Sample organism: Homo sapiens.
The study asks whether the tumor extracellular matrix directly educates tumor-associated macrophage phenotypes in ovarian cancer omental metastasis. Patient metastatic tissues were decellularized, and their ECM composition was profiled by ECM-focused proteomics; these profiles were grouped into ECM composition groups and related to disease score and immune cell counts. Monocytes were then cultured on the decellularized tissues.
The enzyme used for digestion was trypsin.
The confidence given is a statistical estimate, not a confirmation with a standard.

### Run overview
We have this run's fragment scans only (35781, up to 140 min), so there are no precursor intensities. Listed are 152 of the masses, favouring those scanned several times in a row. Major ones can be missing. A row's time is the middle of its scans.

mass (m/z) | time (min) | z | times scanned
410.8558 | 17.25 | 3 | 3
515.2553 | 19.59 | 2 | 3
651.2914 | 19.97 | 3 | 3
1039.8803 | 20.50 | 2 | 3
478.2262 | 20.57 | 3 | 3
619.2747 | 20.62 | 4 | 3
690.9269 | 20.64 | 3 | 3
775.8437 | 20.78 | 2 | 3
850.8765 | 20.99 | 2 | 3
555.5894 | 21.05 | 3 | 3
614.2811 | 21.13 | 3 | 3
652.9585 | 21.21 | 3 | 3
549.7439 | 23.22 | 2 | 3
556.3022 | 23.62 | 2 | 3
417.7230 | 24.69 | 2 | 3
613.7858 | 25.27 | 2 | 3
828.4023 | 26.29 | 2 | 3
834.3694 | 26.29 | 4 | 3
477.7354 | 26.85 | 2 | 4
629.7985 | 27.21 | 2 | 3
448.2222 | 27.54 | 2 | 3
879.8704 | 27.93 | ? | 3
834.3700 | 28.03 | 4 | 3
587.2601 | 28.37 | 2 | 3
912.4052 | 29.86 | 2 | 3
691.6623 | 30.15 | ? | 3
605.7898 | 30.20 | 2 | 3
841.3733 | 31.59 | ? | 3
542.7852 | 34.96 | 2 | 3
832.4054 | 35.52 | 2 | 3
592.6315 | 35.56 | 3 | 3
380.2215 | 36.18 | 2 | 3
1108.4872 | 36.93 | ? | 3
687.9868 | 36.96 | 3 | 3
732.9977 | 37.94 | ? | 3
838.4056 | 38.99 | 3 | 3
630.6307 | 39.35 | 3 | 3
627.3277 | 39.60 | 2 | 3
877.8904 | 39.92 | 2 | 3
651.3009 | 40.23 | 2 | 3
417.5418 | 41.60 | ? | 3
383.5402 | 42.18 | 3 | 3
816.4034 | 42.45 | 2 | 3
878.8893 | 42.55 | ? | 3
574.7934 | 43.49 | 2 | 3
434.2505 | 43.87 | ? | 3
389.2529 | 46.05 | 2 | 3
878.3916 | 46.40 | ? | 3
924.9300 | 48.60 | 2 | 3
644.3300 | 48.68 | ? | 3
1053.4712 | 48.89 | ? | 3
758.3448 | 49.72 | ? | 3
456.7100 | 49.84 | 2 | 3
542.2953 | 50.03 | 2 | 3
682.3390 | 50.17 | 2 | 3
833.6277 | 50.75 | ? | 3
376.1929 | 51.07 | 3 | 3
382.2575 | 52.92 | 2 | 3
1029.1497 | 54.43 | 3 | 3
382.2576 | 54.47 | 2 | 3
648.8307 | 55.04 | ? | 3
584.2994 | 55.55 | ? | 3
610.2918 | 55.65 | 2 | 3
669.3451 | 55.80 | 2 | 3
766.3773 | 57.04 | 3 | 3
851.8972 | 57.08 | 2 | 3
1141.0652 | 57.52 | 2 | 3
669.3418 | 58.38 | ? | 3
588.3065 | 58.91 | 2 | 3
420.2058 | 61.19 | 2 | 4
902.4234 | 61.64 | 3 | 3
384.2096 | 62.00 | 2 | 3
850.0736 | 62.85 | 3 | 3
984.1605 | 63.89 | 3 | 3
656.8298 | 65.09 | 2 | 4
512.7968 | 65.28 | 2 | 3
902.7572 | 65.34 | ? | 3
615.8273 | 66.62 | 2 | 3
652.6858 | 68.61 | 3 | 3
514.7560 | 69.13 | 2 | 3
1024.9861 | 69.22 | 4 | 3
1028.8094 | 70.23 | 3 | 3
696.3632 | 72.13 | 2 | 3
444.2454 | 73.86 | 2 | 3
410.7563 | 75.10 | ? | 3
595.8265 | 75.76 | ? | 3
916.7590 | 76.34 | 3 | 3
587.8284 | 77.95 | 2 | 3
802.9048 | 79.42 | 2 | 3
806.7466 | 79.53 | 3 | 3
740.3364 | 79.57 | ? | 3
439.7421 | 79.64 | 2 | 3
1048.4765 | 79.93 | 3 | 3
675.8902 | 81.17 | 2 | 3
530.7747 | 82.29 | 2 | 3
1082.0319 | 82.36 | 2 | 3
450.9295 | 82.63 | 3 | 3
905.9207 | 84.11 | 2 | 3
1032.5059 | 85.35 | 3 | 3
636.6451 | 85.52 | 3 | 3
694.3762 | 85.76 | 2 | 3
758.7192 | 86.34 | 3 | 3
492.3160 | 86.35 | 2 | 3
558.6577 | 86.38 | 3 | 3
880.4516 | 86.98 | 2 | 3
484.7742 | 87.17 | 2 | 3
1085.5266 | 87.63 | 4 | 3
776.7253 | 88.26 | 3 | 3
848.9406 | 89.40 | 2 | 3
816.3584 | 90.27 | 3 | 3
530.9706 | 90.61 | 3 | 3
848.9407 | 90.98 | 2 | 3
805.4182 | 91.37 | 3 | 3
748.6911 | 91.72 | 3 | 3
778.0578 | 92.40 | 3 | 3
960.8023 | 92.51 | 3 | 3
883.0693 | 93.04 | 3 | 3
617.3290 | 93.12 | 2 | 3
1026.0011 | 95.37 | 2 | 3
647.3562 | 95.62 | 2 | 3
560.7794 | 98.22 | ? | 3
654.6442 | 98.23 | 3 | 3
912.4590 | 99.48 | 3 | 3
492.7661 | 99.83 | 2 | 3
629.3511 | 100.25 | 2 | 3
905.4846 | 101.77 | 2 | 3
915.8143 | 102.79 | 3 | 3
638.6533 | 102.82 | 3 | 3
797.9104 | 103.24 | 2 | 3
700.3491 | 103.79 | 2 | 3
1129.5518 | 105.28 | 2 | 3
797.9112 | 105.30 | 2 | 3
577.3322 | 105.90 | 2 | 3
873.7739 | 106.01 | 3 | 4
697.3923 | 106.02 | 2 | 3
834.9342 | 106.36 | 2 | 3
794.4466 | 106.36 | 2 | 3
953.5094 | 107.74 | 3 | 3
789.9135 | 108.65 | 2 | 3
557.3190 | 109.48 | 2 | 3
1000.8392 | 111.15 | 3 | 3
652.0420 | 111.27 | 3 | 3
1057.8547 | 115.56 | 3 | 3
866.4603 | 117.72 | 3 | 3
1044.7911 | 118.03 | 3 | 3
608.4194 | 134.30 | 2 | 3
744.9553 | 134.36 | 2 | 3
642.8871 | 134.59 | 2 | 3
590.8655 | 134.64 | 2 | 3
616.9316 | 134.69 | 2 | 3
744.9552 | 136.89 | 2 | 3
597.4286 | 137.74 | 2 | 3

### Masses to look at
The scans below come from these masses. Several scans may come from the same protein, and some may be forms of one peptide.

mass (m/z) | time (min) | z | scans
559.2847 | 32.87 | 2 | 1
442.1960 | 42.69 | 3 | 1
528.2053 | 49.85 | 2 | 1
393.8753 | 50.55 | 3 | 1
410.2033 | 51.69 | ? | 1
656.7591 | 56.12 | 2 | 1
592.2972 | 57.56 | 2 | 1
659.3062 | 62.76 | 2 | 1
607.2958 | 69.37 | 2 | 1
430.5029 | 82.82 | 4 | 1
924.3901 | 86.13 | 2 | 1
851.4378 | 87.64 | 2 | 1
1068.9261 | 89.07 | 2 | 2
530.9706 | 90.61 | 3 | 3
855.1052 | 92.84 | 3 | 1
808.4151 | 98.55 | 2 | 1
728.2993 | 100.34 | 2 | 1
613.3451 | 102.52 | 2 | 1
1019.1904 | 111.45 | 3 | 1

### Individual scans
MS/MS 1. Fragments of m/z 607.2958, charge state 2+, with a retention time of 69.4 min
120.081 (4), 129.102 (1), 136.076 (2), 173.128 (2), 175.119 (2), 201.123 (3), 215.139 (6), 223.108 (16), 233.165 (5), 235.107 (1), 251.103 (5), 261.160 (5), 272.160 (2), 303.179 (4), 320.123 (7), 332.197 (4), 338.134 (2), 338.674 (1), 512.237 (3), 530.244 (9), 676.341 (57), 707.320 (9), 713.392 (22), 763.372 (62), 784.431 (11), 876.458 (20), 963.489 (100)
Fragment annotation: 175.119 is y(1) | 303.179 is y(2) | 676.341 is y(5) | 338.674 is y(5)²⁺ | 763.372 is y(6) | 876.458 is y(7) | 963.489 is y(8) | 251.103 is b(2) | 338.134 is b(3) | 320.123 is b(3)-H2O | 223.108 is a(2) | 173.128 is int. SL-CO | 201.123 is int. SL | 120.081 is immonium F | 136.076 is immonium Y
Best hit: SYSLSPFEQR, 99%
Source protein: Cytochrome b-c1 complex subunit 8 (UQCRQ, O14949)

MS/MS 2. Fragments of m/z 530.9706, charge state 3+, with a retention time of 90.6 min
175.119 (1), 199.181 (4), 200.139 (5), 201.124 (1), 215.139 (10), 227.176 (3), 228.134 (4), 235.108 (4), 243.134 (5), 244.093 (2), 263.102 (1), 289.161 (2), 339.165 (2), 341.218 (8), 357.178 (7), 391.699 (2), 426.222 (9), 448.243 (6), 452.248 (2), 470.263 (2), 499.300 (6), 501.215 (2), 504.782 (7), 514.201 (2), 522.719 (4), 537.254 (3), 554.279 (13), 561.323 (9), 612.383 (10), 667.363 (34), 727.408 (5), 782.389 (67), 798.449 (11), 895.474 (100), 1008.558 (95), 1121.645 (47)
Fragment annotation: 175.119 is y(1) | 289.161 is y(2) | 426.222 is y(3) | 554.279 is y(4) | 667.363 is y(5) | 782.389 is y(6) | 391.699 is y(6)²⁺ | 895.474 is y(7) | 448.243 is y(7)²⁺ | 1008.558 is y(8) | 504.782 is y(8)²⁺ | 1121.645 is y(9) | 561.323 is y(9)²⁺ | 243.134 is b(2) | 357.178 is b(3) | 470.263 is b(4) | 537.254 is y(4)-NH3 | 339.165 is b(3)-H2O | 452.248 is b(4)-H2O | 215.139 is a(2) | 199.181 is int. LL-CO | 200.139 is int. NL-CO | 227.176 is int. LL | 228.134 is int. NL | 244.093 is int. EN | 341.218 is int. NLL
Best hit: LENLLLLDLQHNR, 99%
Source protein: Prolargin (PRELP, P51888)

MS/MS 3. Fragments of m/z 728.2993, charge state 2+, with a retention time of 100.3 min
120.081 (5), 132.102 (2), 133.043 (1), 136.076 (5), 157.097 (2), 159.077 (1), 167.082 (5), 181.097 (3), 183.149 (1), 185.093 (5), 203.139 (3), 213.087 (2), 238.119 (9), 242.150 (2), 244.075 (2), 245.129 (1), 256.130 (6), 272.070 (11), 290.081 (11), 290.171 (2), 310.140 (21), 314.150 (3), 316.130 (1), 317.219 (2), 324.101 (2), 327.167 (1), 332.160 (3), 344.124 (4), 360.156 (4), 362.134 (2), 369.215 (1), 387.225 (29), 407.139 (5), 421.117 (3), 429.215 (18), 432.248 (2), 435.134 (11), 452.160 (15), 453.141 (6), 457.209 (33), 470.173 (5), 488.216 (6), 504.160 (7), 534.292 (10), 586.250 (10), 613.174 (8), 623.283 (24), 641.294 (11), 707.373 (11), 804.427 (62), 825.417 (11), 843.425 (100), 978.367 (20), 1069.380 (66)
Fragment annotation: 132.102 is y(1) | 203.139 is y(2) | 290.171 is y(3) | 387.225 is y(4) | 534.292 is y(5) | 843.425 is y(8) | 290.081 is b(2) | 453.141 is b(3) | 613.174 is b(4) | 1069.380 is b(8) | 369.215 is y(4)-H2O | 825.417 is y(8)-H2O | 272.070 is b(2)-H2O | 435.134 is b(3)-H2O | 157.097 is int. PS-CO | 159.077 is int. SA | 167.082 is int. PS-H2O | 185.093 is int. PS | 213.087 is int. PD | 238.119 is int. PSA-H2O | 245.129 is int. FP | 256.130 is int. PSA | 310.140 is int. PPD | 314.150 is int. FPS-H2O | 324.101 is int. C(+57.02)Y | 332.160 is int. FPS | 360.156 is int. PDF | 457.209 is int. PPDF | 470.173 is int. C(+57.02)PPD | 641.294 is int. PPDFPS | 120.081 is immonium F | 133.043 is immonium C(cam) | 136.076 is immonium Y
Best hit: EC(+57.02)YC(+57.02)PPDFPSAL, 99%
Source protein: Prolargin (PRELP, P51888)

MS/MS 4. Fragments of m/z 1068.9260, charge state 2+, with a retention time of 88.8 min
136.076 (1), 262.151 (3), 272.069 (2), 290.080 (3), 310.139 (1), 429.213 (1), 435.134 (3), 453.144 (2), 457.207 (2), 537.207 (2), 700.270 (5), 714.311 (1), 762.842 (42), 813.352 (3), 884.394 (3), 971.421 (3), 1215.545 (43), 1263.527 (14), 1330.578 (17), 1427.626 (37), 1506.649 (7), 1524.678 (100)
Relative to scan 3, this peptide measures about 681.25 Da heavier. Recurring here: that scan's b(2) and b(3). Moved by the same mass: that scan's y(1) to 813.352 (y(6) here), y(2) to 884.394 (y(7) here), y(3) to 971.421 (y(8) here), y(5) to 1215.545 (y(10) here), y(8) to 1524.678 (y(13) here).
Fragment annotation: 262.151 is y(2) | 537.207 is y(4) | 700.270 is y(5) | 813.352 is y(6) | 884.394 is y(7) | 971.421 is y(8) | 1215.545 is y(10) | 1330.578 is y(11) | 1427.626 is y(12) | 714.311 is y(12)²⁺ | 1524.678 is y(13) | 762.842 is y(13)²⁺ | 290.080 is b(2) | 453.144 is b(3) | 1506.649 is y(13)-H2O | 272.069 is b(2)-H2O | 435.134 is b(3)-H2O | 310.139 is int. PPD | 457.207 is int. PPDF | 136.076 is immonium Y
Best hit: EC(+57.02)YC(+57.02)PPDFPSALYC(+57.02)DSR, 99%
Source protein: Prolargin (PRELP, P51888)

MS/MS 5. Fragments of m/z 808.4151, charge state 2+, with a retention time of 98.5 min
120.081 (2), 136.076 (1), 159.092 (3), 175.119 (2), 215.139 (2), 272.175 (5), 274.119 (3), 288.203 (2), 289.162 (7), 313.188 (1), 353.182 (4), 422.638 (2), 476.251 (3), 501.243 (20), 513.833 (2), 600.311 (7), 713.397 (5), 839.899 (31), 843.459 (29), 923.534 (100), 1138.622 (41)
Fragment annotation: 175.119 is y(1) | 289.162 is y(2) | 501.243 is y(4) | 600.311 is y(5) | 713.397 is y(6) | 923.534 is y(8) | 1138.622 is y(10) | 274.119 is b(3)-H2O | 120.081 is immonium F | 159.092 is immonium W
Best hit: GSFWSQPLLVPDNR, 99%
Source protein: EH domain-containing protein 2 (EHD2, Q9NZN4)

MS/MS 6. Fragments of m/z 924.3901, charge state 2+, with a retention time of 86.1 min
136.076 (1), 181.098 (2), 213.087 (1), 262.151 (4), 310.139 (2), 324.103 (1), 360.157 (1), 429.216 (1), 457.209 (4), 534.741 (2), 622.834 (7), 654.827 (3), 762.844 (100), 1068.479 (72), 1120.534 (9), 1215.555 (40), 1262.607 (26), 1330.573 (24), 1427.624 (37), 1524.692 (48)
Relative to scan 4, the neutral mass is about 289.07 Da lighter. Recurring here: that scan's y(2), y(10), y(11), y(12), y(13) and y(13)²⁺.
Fragment annotation: 262.151 is y(2) | 1068.479 is y(9) | 534.741 is y(9)²⁺ | 1215.555 is y(10) | 1330.573 is y(11) | 1427.624 is y(12) | 1524.692 is y(13) | 762.844 is y(13)²⁺ | 324.103 is b(2) | 360.157 is y(3)-NH3 | 213.087 is int. PD | 310.139 is int. PPD | 457.209 is int. PPDF | 136.076 is immonium Y
Best hit: YC(+57.02)PPDFPSALYC(+57.02)DSR, 90%
Source protein: Prolargin (PRELP, P51888)

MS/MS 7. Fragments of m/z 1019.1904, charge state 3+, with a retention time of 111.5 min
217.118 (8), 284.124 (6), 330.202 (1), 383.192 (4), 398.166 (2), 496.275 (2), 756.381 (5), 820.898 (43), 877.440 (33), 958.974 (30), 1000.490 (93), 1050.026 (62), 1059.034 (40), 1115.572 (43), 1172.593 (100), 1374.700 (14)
Fragment annotation: 217.118 is y(2) | 330.202 is y(3) | 1374.700 is b(13) | 756.381 is b(14)²⁺ | 820.898 is b(15)²⁺ | 877.440 is b(16)²⁺ | 958.974 is b(17)²⁺ | 1059.034 is b(19)²⁺ | 1115.572 is b(20)²⁺ | 1172.593 is b(21)²⁺ | 1000.490 is b(18)-H2O²⁺ | 1050.026 is b(19)-H2O²⁺ | 284.124 is int. PGE | 383.192 is int. PGEV | 398.166 is int. NPGE | 496.275 is int. PGEVL
Best hit: LGTIRPSSSVMNMHEIYTVLNPGEVLPT, 90%
Source protein: Tubulointerstitial nephritis antigen-like (TINAGL1, Q9GZM7)

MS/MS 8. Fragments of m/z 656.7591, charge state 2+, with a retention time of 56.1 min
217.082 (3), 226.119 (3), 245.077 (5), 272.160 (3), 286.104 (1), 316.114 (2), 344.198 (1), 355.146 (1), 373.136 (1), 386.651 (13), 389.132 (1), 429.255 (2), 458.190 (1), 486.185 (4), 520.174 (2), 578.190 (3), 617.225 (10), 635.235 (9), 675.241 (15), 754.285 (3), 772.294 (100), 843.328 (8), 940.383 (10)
Fragment annotation: 578.190 is y(4) | 675.241 is y(5) | 772.294 is y(6) | 386.651 is y(6)²⁺ | 843.328 is y(7) | 940.383 is y(8) | 245.077 is b(2) | 316.114 is b(3) | 373.136 is b(4) | 217.082 is a(2) | 226.119 is int. AGP | 355.146 is int. PPC(+57.02) | 389.132 is int. PC(+57.02)M | 486.185 is int. PPC(+57.02)M | 520.174 is int. PC(+57.02)MM | 617.225 is int. PPC(+57.02)MM
Best hit: DEAGPAPPC(+57.02)MMH, 99%
Source protein: Tubulointerstitial nephritis antigen-like (TINAGL1, Q9GZM7)

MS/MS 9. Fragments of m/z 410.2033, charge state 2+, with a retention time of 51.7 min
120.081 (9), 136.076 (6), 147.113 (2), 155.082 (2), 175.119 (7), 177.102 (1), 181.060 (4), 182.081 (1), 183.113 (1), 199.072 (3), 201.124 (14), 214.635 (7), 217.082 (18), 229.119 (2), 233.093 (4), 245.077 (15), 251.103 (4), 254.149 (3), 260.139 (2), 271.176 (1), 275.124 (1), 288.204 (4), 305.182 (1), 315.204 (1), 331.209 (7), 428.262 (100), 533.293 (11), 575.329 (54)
Fragment annotation: 175.119 is y(1) | 331.209 is y(3) | 428.262 is y(4) | 214.635 is y(4)²⁺ | 575.329 is y(5) | 245.077 is b(2) | 217.082 is a(2) | 155.082 is int. PG | 254.149 is int. PGV | 120.081 is immonium F
Best hit: DEFPGVR, 60%
Source protein: Aggrecan core protein (ACAN, P16112), if the peptide is right

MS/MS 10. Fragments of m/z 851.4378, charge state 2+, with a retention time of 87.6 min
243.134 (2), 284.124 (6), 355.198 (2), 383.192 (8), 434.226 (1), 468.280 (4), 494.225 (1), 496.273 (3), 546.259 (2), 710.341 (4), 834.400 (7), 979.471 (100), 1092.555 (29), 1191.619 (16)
Fragment annotation: 434.226 is y(4) | 710.341 is y(6) | 979.471 is y(9) | 1092.555 is y(10) | 1191.619 is y(11) | 494.225 is b(5)-NH3 | 284.124 is int. PGE | 383.192 is int. PGEV | 496.273 is int. PGEVL | 546.259 is int. PTAFE
Best hit: LNPGEVLPTAFEASEK, 90%
Source protein: Tubulointerstitial nephritis antigen-like (TINAGL1, Q9GZM7)

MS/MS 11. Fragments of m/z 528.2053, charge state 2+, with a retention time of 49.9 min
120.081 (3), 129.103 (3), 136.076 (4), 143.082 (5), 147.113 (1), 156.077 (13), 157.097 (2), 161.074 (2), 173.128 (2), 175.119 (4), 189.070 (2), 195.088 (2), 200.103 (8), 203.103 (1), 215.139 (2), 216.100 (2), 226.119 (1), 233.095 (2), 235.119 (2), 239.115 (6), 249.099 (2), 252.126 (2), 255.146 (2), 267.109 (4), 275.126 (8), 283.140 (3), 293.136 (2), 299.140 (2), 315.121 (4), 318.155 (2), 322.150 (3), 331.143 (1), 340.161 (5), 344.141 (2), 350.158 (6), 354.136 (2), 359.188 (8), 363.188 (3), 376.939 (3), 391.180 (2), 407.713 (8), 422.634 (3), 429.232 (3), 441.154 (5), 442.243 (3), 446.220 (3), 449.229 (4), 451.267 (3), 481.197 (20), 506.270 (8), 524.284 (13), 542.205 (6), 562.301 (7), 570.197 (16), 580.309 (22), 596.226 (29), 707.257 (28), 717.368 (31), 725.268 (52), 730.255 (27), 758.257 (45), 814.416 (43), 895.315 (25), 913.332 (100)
Fragment annotation: 156.077 is y(1) | 293.136 is y(2) | 350.158 is y(3) | 481.197 is y(4) | 596.226 is y(5) | 725.268 is y(6) | 913.332 is y(8) | 143.082 is b(1) | 200.103 is b(2) | 331.143 is b(3) | 275.126 is y(2)-H2O | 707.257 is y(6)-H2O | 354.136 is y(6)-H2O²⁺ | 895.315 is y(8)-H2O | 161.074 is int. GM-CO | 189.070 is int. GM | 195.088 is int. GH | 441.154 is int. DMGH
Best hit: (+43.01)-VGMEDMGHH, 85%
Source protein: Tubulointerstitial nephritis antigen-like (TINAGL1, Q9GZM7)

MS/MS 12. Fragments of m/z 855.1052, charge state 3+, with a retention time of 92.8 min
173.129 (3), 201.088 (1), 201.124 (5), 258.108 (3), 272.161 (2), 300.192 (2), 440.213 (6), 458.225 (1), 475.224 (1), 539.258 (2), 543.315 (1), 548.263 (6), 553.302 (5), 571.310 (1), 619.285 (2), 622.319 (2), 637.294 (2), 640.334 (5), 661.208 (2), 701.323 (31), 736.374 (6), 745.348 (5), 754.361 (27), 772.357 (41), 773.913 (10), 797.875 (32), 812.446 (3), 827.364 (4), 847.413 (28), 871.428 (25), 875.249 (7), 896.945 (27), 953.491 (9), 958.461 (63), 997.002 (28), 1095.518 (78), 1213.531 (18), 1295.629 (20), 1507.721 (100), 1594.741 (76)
Fragment annotation: 475.224 is y(4) | 701.323 is y(6) | 772.357 is y(7) | 871.428 is y(8) | 958.461 is y(9) | 1095.518 is y(10) | 548.263 is y(10)²⁺ | 1295.629 is y(12) | 1507.721 is y(14) | 754.361 is y(14)²⁺ | 1594.741 is y(15) | 797.875 is y(15)²⁺ | 847.413 is y(16)²⁺ | 896.945 is y(17)²⁺ | 953.491 is y(18)²⁺ | 997.002 is y(19)²⁺ | 201.124 is b(2) | 272.161 is b(3) | 458.225 is b(5) | 571.310 is b(6) | 539.258 is y(10)-H2O²⁺ | 745.348 is y(14)-H2O²⁺ | 440.213 is b(5)-H2O | 553.302 is b(6)-H2O | 640.334 is b(7)-H2O | 173.129 is a(2) | 543.315 is a(6) | 201.088 is int. AE | 258.108 is int. AEG | 300.192 is int. SLV | 637.294 is int. PDSIHS
Best hit: SLAEGLSLVVSPDSIHSVAPENEGR, 99%
Source protein: Transmembrane protein 43 (TMEM43, Q9BTV4)

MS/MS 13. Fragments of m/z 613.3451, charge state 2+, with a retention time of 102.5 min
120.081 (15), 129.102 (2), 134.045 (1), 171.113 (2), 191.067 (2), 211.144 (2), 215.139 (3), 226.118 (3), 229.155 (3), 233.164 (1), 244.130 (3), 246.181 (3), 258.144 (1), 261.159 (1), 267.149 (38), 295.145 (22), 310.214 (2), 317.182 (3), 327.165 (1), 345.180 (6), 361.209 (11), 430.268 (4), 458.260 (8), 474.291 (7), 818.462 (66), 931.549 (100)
Fragment annotation: 246.181 is y(2) | 361.209 is y(3) | 474.291 is y(4) | 818.462 is y(8) | 931.549 is y(9) | 295.145 is b(2) | 229.155 is y(2)-NH3 | 267.149 is a(2) | 171.113 is int. GL | 233.164 is int. FL-CO | 244.130 is int. DK | 258.144 is int. SGL | 261.159 is int. FL | 345.180 is int. LSSG | 120.081 is immonium F
Best hit: FFLSSGLIDKV, 99%
Source protein: Transmembrane protein 43 (TMEM43, Q9BTV4)

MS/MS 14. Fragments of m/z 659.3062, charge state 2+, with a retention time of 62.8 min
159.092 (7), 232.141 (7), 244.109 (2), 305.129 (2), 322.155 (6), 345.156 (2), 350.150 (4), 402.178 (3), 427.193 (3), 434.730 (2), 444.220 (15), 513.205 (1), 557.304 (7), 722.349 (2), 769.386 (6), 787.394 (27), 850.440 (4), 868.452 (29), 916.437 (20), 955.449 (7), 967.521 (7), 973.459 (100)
Fragment annotation: 232.141 is y(2) | 444.220 is y(4) | 557.304 is y(5) | 787.394 is y(7) | 916.437 is y(8) | 973.459 is y(9) | 345.156 is b(3) | 402.178 is b(4) | 427.193 is y(4)-NH3 | 769.386 is y(7)-H2O | 955.449 is y(9)-H2O | 513.205 is b(5)-H2O | 244.109 is int. GW | 159.092 is immonium W
Best hit: TGWGEETLPDGR, 99%
Source protein: Tubulointerstitial nephritis antigen-like (TINAGL1, Q9GZM7)

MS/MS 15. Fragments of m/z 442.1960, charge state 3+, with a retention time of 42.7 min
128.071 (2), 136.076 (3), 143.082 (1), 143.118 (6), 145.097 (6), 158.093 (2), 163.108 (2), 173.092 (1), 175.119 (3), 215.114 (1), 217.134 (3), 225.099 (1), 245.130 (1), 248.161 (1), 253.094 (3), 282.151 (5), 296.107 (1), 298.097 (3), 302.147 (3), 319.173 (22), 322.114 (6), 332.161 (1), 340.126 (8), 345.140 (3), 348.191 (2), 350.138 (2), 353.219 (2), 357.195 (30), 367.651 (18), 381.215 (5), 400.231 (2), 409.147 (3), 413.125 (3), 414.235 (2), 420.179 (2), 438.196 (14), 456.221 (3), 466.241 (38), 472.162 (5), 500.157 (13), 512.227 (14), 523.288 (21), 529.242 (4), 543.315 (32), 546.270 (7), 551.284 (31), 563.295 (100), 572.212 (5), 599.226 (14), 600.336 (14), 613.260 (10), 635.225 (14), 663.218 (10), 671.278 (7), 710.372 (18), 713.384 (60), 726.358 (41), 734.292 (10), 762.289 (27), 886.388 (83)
Fragment annotation: 175.119 is y(1) | 319.173 is y(3) | 466.241 is y(4) | 563.295 is y(5) | 282.151 is y(5)²⁺ | 726.358 is y(6) | 886.388 is y(7) | 512.227 is y(8)²⁺ | 613.260 is y(10)²⁺ | 599.226 is b(5) | 762.289 is b(6) | 158.093 is y(1)-NH3 | 215.114 is y(2)-NH3 | 302.147 is y(3)-NH3 | 546.270 is y(5)-NH3 | 734.292 is a(6) | 217.134 is int. PF-CO | 225.099 is int. DH-CO | 245.130 is int. PF | 253.094 is int. DH | 298.097 is int. HC(+57.02) | 322.114 is int. SDH-H2O | 332.161 is int. PFS | 340.126 is int. SDH | 413.125 is int. DHC(+57.02) | 500.157 is int. SDHC(+57.02) | 136.076 is immonium Y
Best hit: VSDHC(+57.02)YPFSGR, 99%
Source protein: Tubulointerstitial nephritis antigen-like (TINAGL1, Q9GZM7)

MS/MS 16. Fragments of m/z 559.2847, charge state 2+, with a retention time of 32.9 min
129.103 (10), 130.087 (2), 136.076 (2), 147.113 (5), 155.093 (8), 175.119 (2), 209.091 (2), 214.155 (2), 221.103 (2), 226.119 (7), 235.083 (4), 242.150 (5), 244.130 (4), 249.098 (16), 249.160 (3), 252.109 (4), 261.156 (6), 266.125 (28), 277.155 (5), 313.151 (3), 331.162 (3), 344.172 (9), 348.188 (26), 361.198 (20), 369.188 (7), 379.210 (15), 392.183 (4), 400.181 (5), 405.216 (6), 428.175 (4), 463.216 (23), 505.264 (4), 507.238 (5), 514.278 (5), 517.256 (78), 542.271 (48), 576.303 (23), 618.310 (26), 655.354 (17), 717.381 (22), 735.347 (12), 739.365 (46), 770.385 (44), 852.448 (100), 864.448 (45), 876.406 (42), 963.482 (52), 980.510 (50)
Fragment annotation: 147.113 is y(1) | 261.156 is y(2) | 348.188 is y(3) | 463.216 is y(4) | 576.303 is y(5) | 739.365 is y(6) | 852.448 is y(7) | 980.510 is y(8) | 266.125 is b(2) | 379.210 is b(3) | 542.271 is b(4) | 655.354 is b(5) | 770.385 is b(6) | 129.103 is y(1)-H2O | 130.087 is y(1)-NH3 | 244.130 is y(2)-NH3 | 331.162 is y(3)-NH3 | 963.482 is y(8)-NH3 | 249.098 is b(2)-NH3 | 361.198 is b(3)-H2O | 514.278 is a(4) | 214.155 is int. QL-CO | 242.150 is int. QL | 249.160 is int. LY-CO | 277.155 is int. LY | 392.183 is int. YLD | 405.216 is int. QLY | 505.264 is int. LYLD | 136.076 is immonium Y
Best hit: HQLYLDSNK, 99%
Source protein: Prolargin (PRELP, P51888)

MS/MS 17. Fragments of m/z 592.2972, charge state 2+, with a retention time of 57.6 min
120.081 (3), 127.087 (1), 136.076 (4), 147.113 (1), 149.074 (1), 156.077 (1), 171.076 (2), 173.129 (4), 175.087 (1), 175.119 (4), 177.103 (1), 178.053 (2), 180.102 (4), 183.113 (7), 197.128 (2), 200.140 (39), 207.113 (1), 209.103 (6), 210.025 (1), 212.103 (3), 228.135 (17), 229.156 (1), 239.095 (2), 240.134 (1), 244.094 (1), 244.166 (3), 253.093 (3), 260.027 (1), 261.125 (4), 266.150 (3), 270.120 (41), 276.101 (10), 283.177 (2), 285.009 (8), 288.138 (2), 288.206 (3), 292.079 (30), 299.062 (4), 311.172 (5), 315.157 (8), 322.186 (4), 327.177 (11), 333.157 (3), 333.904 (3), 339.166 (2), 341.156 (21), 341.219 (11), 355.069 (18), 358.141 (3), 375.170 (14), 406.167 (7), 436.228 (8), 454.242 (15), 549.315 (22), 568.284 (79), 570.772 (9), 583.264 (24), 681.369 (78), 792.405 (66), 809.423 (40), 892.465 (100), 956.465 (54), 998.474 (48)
Fragment annotation: 270.120 is y(2) | 341.156 is y(3) | 454.242 is y(4) | 568.284 is y(5) | 681.369 is y(6) | 809.423 is y(7) | 956.465 is y(8) | 228.135 is b(2) | 375.170 is b(3) | 253.093 is y(2)-NH3 | 436.228 is y(4)-H2O | 792.405 is y(7)-NH3 | 892.465 is y(8)-CH4SO | 311.172 is b(3)-CH4SO | 358.141 is b(3)-NH3 | 200.140 is a(2) | 209.103 is int. AH | 261.125 is int. LM(+15.99) | 276.101 is int. M(+15.99)Q | 322.186 is int. LAH | 341.219 is int. LNL
Best hit: NLM(+15.99)QLNLAHN, 99%
Source protein: Prolargin (PRELP, P51888)

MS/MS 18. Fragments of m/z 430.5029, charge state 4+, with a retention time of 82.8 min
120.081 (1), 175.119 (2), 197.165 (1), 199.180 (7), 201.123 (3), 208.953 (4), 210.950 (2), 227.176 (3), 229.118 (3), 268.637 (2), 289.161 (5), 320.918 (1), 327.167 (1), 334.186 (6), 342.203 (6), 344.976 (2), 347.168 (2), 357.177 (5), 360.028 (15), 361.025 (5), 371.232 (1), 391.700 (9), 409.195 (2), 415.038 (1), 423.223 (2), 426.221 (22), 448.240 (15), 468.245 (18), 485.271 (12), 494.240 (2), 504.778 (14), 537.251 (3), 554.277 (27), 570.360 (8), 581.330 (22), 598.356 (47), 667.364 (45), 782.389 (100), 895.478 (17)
Compared with scan 2, this peptide measures about 128.09 Da heavier. Shared peaks include scan 2's y(3), y(4), y(5), y(6), y(6)²⁺, y(7), y(7)²⁺ and y(8)²⁺. Shifted by that mass: scan 2's b(2) to 371.232 (b(3) here), b(3) to 485.271 (b(4) here), b(4) to 598.356 (b(5) here).
Fragment annotation: 175.119 is y(1) | 289.161 is y(2) | 426.221 is y(3) | 554.277 is y(4) | 667.364 is y(5) | 334.186 is y(5)²⁺ | 782.389 is y(6) | 391.700 is y(6)²⁺ | 895.478 is y(7) | 448.240 is y(7)²⁺ | 504.778 is y(8)²⁺ | 371.232 is b(3) | 485.271 is b(4) | 598.356 is b(5) | 409.195 is y(3)-NH3 | 537.251 is y(4)-NH3 | 468.245 is b(4)-NH3 | 581.330 is b(5)-NH3 | 570.360 is a(5) | 199.180 is int. LL-CO | 201.123 is int. LD-CO | 227.176 is int. LL | 229.118 is int. LD | 342.203 is int. LLD | 357.177 is int. LEN
Best hit: KLENLLLLDLQHNR, 99%
Source protein: Prolargin (PRELP, P51888)

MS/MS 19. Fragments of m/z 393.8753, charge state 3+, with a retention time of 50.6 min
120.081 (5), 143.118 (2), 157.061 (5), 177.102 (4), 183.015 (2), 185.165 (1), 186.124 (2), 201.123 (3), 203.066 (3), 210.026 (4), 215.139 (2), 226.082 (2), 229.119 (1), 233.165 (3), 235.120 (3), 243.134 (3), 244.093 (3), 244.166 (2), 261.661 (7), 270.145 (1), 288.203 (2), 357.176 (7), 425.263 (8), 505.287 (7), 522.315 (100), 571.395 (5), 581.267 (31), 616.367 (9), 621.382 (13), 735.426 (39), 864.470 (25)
Fragment annotation: 288.203 is y(2) | 425.263 is y(3) | 522.315 is y(4) | 261.661 is y(4)²⁺ | 621.382 is y(5) | 735.426 is y(6) | 864.470 is y(7) | 203.066 is b(2) | 505.287 is y(4)-NH3 | 201.123 is int. DL-CO | 215.139 is int. LE-CO | 226.082 is int. EN-H2O | 229.119 is int. DL | 235.120 is int. PH | 243.134 is int. LE | 244.093 is int. EN | 357.176 is int. LEN
Best hit: SDLENVPHLR, 99%
Source protein: Prolargin (PRELP, P51888)

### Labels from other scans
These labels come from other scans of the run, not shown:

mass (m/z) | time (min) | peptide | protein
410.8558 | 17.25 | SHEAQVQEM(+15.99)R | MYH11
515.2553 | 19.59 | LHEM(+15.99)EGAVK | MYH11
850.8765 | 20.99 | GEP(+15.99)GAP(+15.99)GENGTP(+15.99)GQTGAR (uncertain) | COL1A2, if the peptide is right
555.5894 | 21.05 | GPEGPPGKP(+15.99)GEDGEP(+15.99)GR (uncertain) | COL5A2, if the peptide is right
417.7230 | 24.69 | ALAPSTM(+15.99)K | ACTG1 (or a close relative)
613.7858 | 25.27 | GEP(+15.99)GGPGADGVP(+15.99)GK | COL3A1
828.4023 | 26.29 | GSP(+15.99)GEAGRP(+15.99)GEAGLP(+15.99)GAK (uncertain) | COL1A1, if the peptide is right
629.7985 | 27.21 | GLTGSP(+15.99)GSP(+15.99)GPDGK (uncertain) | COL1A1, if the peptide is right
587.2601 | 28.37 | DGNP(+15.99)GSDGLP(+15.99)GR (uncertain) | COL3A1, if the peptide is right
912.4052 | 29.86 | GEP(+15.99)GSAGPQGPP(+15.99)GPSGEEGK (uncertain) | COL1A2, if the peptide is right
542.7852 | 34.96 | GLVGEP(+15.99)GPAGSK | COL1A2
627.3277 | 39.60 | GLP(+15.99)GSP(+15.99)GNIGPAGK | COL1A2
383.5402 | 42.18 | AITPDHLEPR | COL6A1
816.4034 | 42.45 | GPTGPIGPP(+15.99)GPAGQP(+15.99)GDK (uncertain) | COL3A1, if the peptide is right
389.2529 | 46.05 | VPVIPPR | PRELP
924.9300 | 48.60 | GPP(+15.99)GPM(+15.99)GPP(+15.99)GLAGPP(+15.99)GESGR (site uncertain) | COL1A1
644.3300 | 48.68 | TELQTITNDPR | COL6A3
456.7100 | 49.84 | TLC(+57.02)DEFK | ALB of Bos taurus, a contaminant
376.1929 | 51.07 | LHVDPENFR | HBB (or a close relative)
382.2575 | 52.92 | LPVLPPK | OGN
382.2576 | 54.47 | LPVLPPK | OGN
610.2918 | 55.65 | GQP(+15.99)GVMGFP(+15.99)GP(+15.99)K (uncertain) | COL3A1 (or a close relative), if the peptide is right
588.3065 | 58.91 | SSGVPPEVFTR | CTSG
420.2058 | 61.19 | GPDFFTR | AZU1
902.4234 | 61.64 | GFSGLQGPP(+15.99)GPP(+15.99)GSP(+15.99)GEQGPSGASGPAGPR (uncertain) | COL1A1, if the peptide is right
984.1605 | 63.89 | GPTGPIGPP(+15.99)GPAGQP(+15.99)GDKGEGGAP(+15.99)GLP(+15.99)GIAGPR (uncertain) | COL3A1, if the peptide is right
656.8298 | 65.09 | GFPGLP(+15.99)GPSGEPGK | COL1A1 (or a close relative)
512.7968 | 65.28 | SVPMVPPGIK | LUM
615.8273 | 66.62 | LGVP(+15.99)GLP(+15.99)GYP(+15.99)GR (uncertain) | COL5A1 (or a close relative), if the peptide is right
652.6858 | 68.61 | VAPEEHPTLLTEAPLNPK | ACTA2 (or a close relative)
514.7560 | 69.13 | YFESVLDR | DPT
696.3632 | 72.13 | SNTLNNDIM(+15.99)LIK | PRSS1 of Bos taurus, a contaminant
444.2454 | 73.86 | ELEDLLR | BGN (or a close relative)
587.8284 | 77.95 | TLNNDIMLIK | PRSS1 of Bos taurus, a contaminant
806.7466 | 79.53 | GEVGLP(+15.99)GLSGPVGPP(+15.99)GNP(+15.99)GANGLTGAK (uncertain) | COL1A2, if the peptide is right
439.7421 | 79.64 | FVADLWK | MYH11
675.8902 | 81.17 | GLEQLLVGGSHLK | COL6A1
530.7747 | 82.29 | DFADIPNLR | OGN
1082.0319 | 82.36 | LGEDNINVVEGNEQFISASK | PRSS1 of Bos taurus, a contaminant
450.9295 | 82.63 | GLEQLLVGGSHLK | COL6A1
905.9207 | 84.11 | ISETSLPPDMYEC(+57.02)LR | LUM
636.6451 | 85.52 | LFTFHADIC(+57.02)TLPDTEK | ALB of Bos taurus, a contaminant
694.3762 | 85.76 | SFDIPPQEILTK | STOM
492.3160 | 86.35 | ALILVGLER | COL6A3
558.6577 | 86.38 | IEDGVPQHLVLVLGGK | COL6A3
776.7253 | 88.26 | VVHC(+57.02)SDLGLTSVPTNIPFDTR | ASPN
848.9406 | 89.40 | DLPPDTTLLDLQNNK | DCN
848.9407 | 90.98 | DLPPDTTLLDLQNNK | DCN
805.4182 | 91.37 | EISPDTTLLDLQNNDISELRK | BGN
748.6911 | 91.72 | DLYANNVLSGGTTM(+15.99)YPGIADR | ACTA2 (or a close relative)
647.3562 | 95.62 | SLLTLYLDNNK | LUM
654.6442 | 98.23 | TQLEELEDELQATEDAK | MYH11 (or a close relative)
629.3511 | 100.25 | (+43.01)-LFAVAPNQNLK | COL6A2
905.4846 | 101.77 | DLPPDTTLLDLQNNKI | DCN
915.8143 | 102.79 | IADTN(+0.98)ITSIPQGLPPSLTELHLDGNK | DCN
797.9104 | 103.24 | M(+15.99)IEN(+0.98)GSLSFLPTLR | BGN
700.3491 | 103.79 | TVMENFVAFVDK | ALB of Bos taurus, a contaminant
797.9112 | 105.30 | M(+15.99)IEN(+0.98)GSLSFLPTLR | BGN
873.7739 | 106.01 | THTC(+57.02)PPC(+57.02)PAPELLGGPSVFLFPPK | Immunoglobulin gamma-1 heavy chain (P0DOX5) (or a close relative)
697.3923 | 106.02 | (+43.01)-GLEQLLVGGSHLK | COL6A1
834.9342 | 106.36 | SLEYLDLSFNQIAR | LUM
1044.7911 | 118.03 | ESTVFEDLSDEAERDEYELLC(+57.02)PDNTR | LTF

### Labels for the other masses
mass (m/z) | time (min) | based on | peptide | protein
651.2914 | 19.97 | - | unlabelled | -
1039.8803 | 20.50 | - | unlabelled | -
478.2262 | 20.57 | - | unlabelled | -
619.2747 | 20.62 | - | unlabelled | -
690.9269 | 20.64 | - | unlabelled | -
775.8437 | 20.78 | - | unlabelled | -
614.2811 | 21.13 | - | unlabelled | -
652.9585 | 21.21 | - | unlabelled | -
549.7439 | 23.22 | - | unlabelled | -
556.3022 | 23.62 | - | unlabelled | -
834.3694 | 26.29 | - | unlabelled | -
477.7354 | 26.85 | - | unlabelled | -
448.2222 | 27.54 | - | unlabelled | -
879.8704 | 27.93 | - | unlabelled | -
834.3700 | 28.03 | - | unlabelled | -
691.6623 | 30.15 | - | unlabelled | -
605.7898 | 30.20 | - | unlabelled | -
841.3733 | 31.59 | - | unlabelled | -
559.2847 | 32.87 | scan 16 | HQLYLDSNK | PRELP
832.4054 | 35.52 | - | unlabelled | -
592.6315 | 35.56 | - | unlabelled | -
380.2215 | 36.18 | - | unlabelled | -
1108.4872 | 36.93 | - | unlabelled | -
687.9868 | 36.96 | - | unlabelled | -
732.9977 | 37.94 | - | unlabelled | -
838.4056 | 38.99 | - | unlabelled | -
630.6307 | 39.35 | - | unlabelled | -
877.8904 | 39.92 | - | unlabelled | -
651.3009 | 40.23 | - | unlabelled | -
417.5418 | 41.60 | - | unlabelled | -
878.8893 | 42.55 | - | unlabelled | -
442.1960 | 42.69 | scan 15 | VSDHC(+57.02)YPFSGR | TINAGL1
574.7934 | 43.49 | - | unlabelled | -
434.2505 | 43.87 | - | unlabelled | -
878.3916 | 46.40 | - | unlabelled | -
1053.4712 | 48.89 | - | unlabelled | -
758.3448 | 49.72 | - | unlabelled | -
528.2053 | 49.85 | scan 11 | (+43.01)-VGMEDMGHH | TINAGL1
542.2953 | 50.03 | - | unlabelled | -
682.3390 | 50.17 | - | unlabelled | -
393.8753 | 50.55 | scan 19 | SDLENVPHLR | PRELP
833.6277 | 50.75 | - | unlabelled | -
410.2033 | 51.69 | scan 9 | DEFPGVR (uncertain) | ACAN, if the peptide is right
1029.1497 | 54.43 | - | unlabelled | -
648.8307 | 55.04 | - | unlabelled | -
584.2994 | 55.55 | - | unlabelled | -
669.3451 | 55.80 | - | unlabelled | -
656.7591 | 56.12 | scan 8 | DEAGPAPPC(+57.02)MMH | TINAGL1
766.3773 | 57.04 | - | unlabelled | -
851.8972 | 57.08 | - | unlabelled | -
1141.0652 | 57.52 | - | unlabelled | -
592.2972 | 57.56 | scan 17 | NLM(+15.99)QLNLAHN | PRELP
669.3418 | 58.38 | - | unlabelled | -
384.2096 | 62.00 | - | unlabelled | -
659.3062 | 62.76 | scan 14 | TGWGEETLPDGR | TINAGL1
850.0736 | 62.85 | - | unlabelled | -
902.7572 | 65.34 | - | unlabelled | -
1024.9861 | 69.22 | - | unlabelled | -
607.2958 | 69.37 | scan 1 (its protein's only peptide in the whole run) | SYSLSPFEQR | UQCRQ (rests on one peptide)
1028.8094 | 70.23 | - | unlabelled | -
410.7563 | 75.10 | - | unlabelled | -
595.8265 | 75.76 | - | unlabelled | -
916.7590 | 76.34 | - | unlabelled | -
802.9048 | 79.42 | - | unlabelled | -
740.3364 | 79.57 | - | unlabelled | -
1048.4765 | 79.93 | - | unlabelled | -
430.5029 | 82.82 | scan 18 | KLENLLLLDLQHNR | PRELP
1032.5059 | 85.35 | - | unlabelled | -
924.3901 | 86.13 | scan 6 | YC(+57.02)PPDFPSALYC(+57.02)DSR | PRELP
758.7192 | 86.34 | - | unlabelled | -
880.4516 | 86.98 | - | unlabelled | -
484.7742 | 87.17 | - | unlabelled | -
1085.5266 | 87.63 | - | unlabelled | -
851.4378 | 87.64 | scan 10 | LNPGEVLPTAFEASEK | TINAGL1
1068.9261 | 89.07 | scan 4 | EC(+57.02)YC(+57.02)PPDFPSALYC(+57.02)DSR | PRELP
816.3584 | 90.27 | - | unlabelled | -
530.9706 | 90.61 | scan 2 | LENLLLLDLQHNR | PRELP
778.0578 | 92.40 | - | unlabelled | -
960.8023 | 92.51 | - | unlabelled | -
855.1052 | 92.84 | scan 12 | SLAEGLSLVVSPDSIHSVAPENEGR | TMEM43
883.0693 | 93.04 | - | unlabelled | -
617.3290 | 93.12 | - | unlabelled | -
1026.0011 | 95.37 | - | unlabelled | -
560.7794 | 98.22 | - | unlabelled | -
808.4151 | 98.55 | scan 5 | GSFWSQPLLVPDNR | EHD2
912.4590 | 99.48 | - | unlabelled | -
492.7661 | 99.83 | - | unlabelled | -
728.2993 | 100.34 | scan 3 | EC(+57.02)YC(+57.02)PPDFPSAL | PRELP
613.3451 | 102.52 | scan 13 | FFLSSGLIDKV | TMEM43
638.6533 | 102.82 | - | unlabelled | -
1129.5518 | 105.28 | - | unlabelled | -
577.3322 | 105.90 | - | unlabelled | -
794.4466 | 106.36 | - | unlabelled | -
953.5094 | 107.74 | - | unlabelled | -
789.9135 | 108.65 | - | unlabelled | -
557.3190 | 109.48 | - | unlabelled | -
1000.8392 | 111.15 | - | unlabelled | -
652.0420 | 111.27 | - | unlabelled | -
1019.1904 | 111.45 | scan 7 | LGTIRPSSSVMNMHEIYTVLNPGEVLPT | TINAGL1
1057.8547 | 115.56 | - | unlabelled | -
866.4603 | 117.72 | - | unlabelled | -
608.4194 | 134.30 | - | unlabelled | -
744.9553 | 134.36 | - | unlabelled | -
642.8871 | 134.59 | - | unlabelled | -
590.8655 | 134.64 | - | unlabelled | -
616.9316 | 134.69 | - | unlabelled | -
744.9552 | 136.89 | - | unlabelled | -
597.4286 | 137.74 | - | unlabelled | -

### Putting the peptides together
- Scans 2, 3, 4, 6, 16, 17, 18 and 19: 8 peptides of Prolargin (PRELP, P51888). These scans cover residues 76-92, 193-206, 222-231, 245-253 and 344-353 of its 382 residues.
- Scans 7, 8, 10, 11, 14 and 15: 6 peptides of Tubulointerstitial nephritis antigen-like (TINAGL1, Q9GZM7). These scans cover residues 178-212, 288-298, 301-312, 405-416 and 459-467 of its 467 residues.
- Scans 12 and 13: 2 peptides of Transmembrane protein 43 (TMEM43, Q9BTV4). These scans cover residues 63-87 and 190-200 of its 400 residues.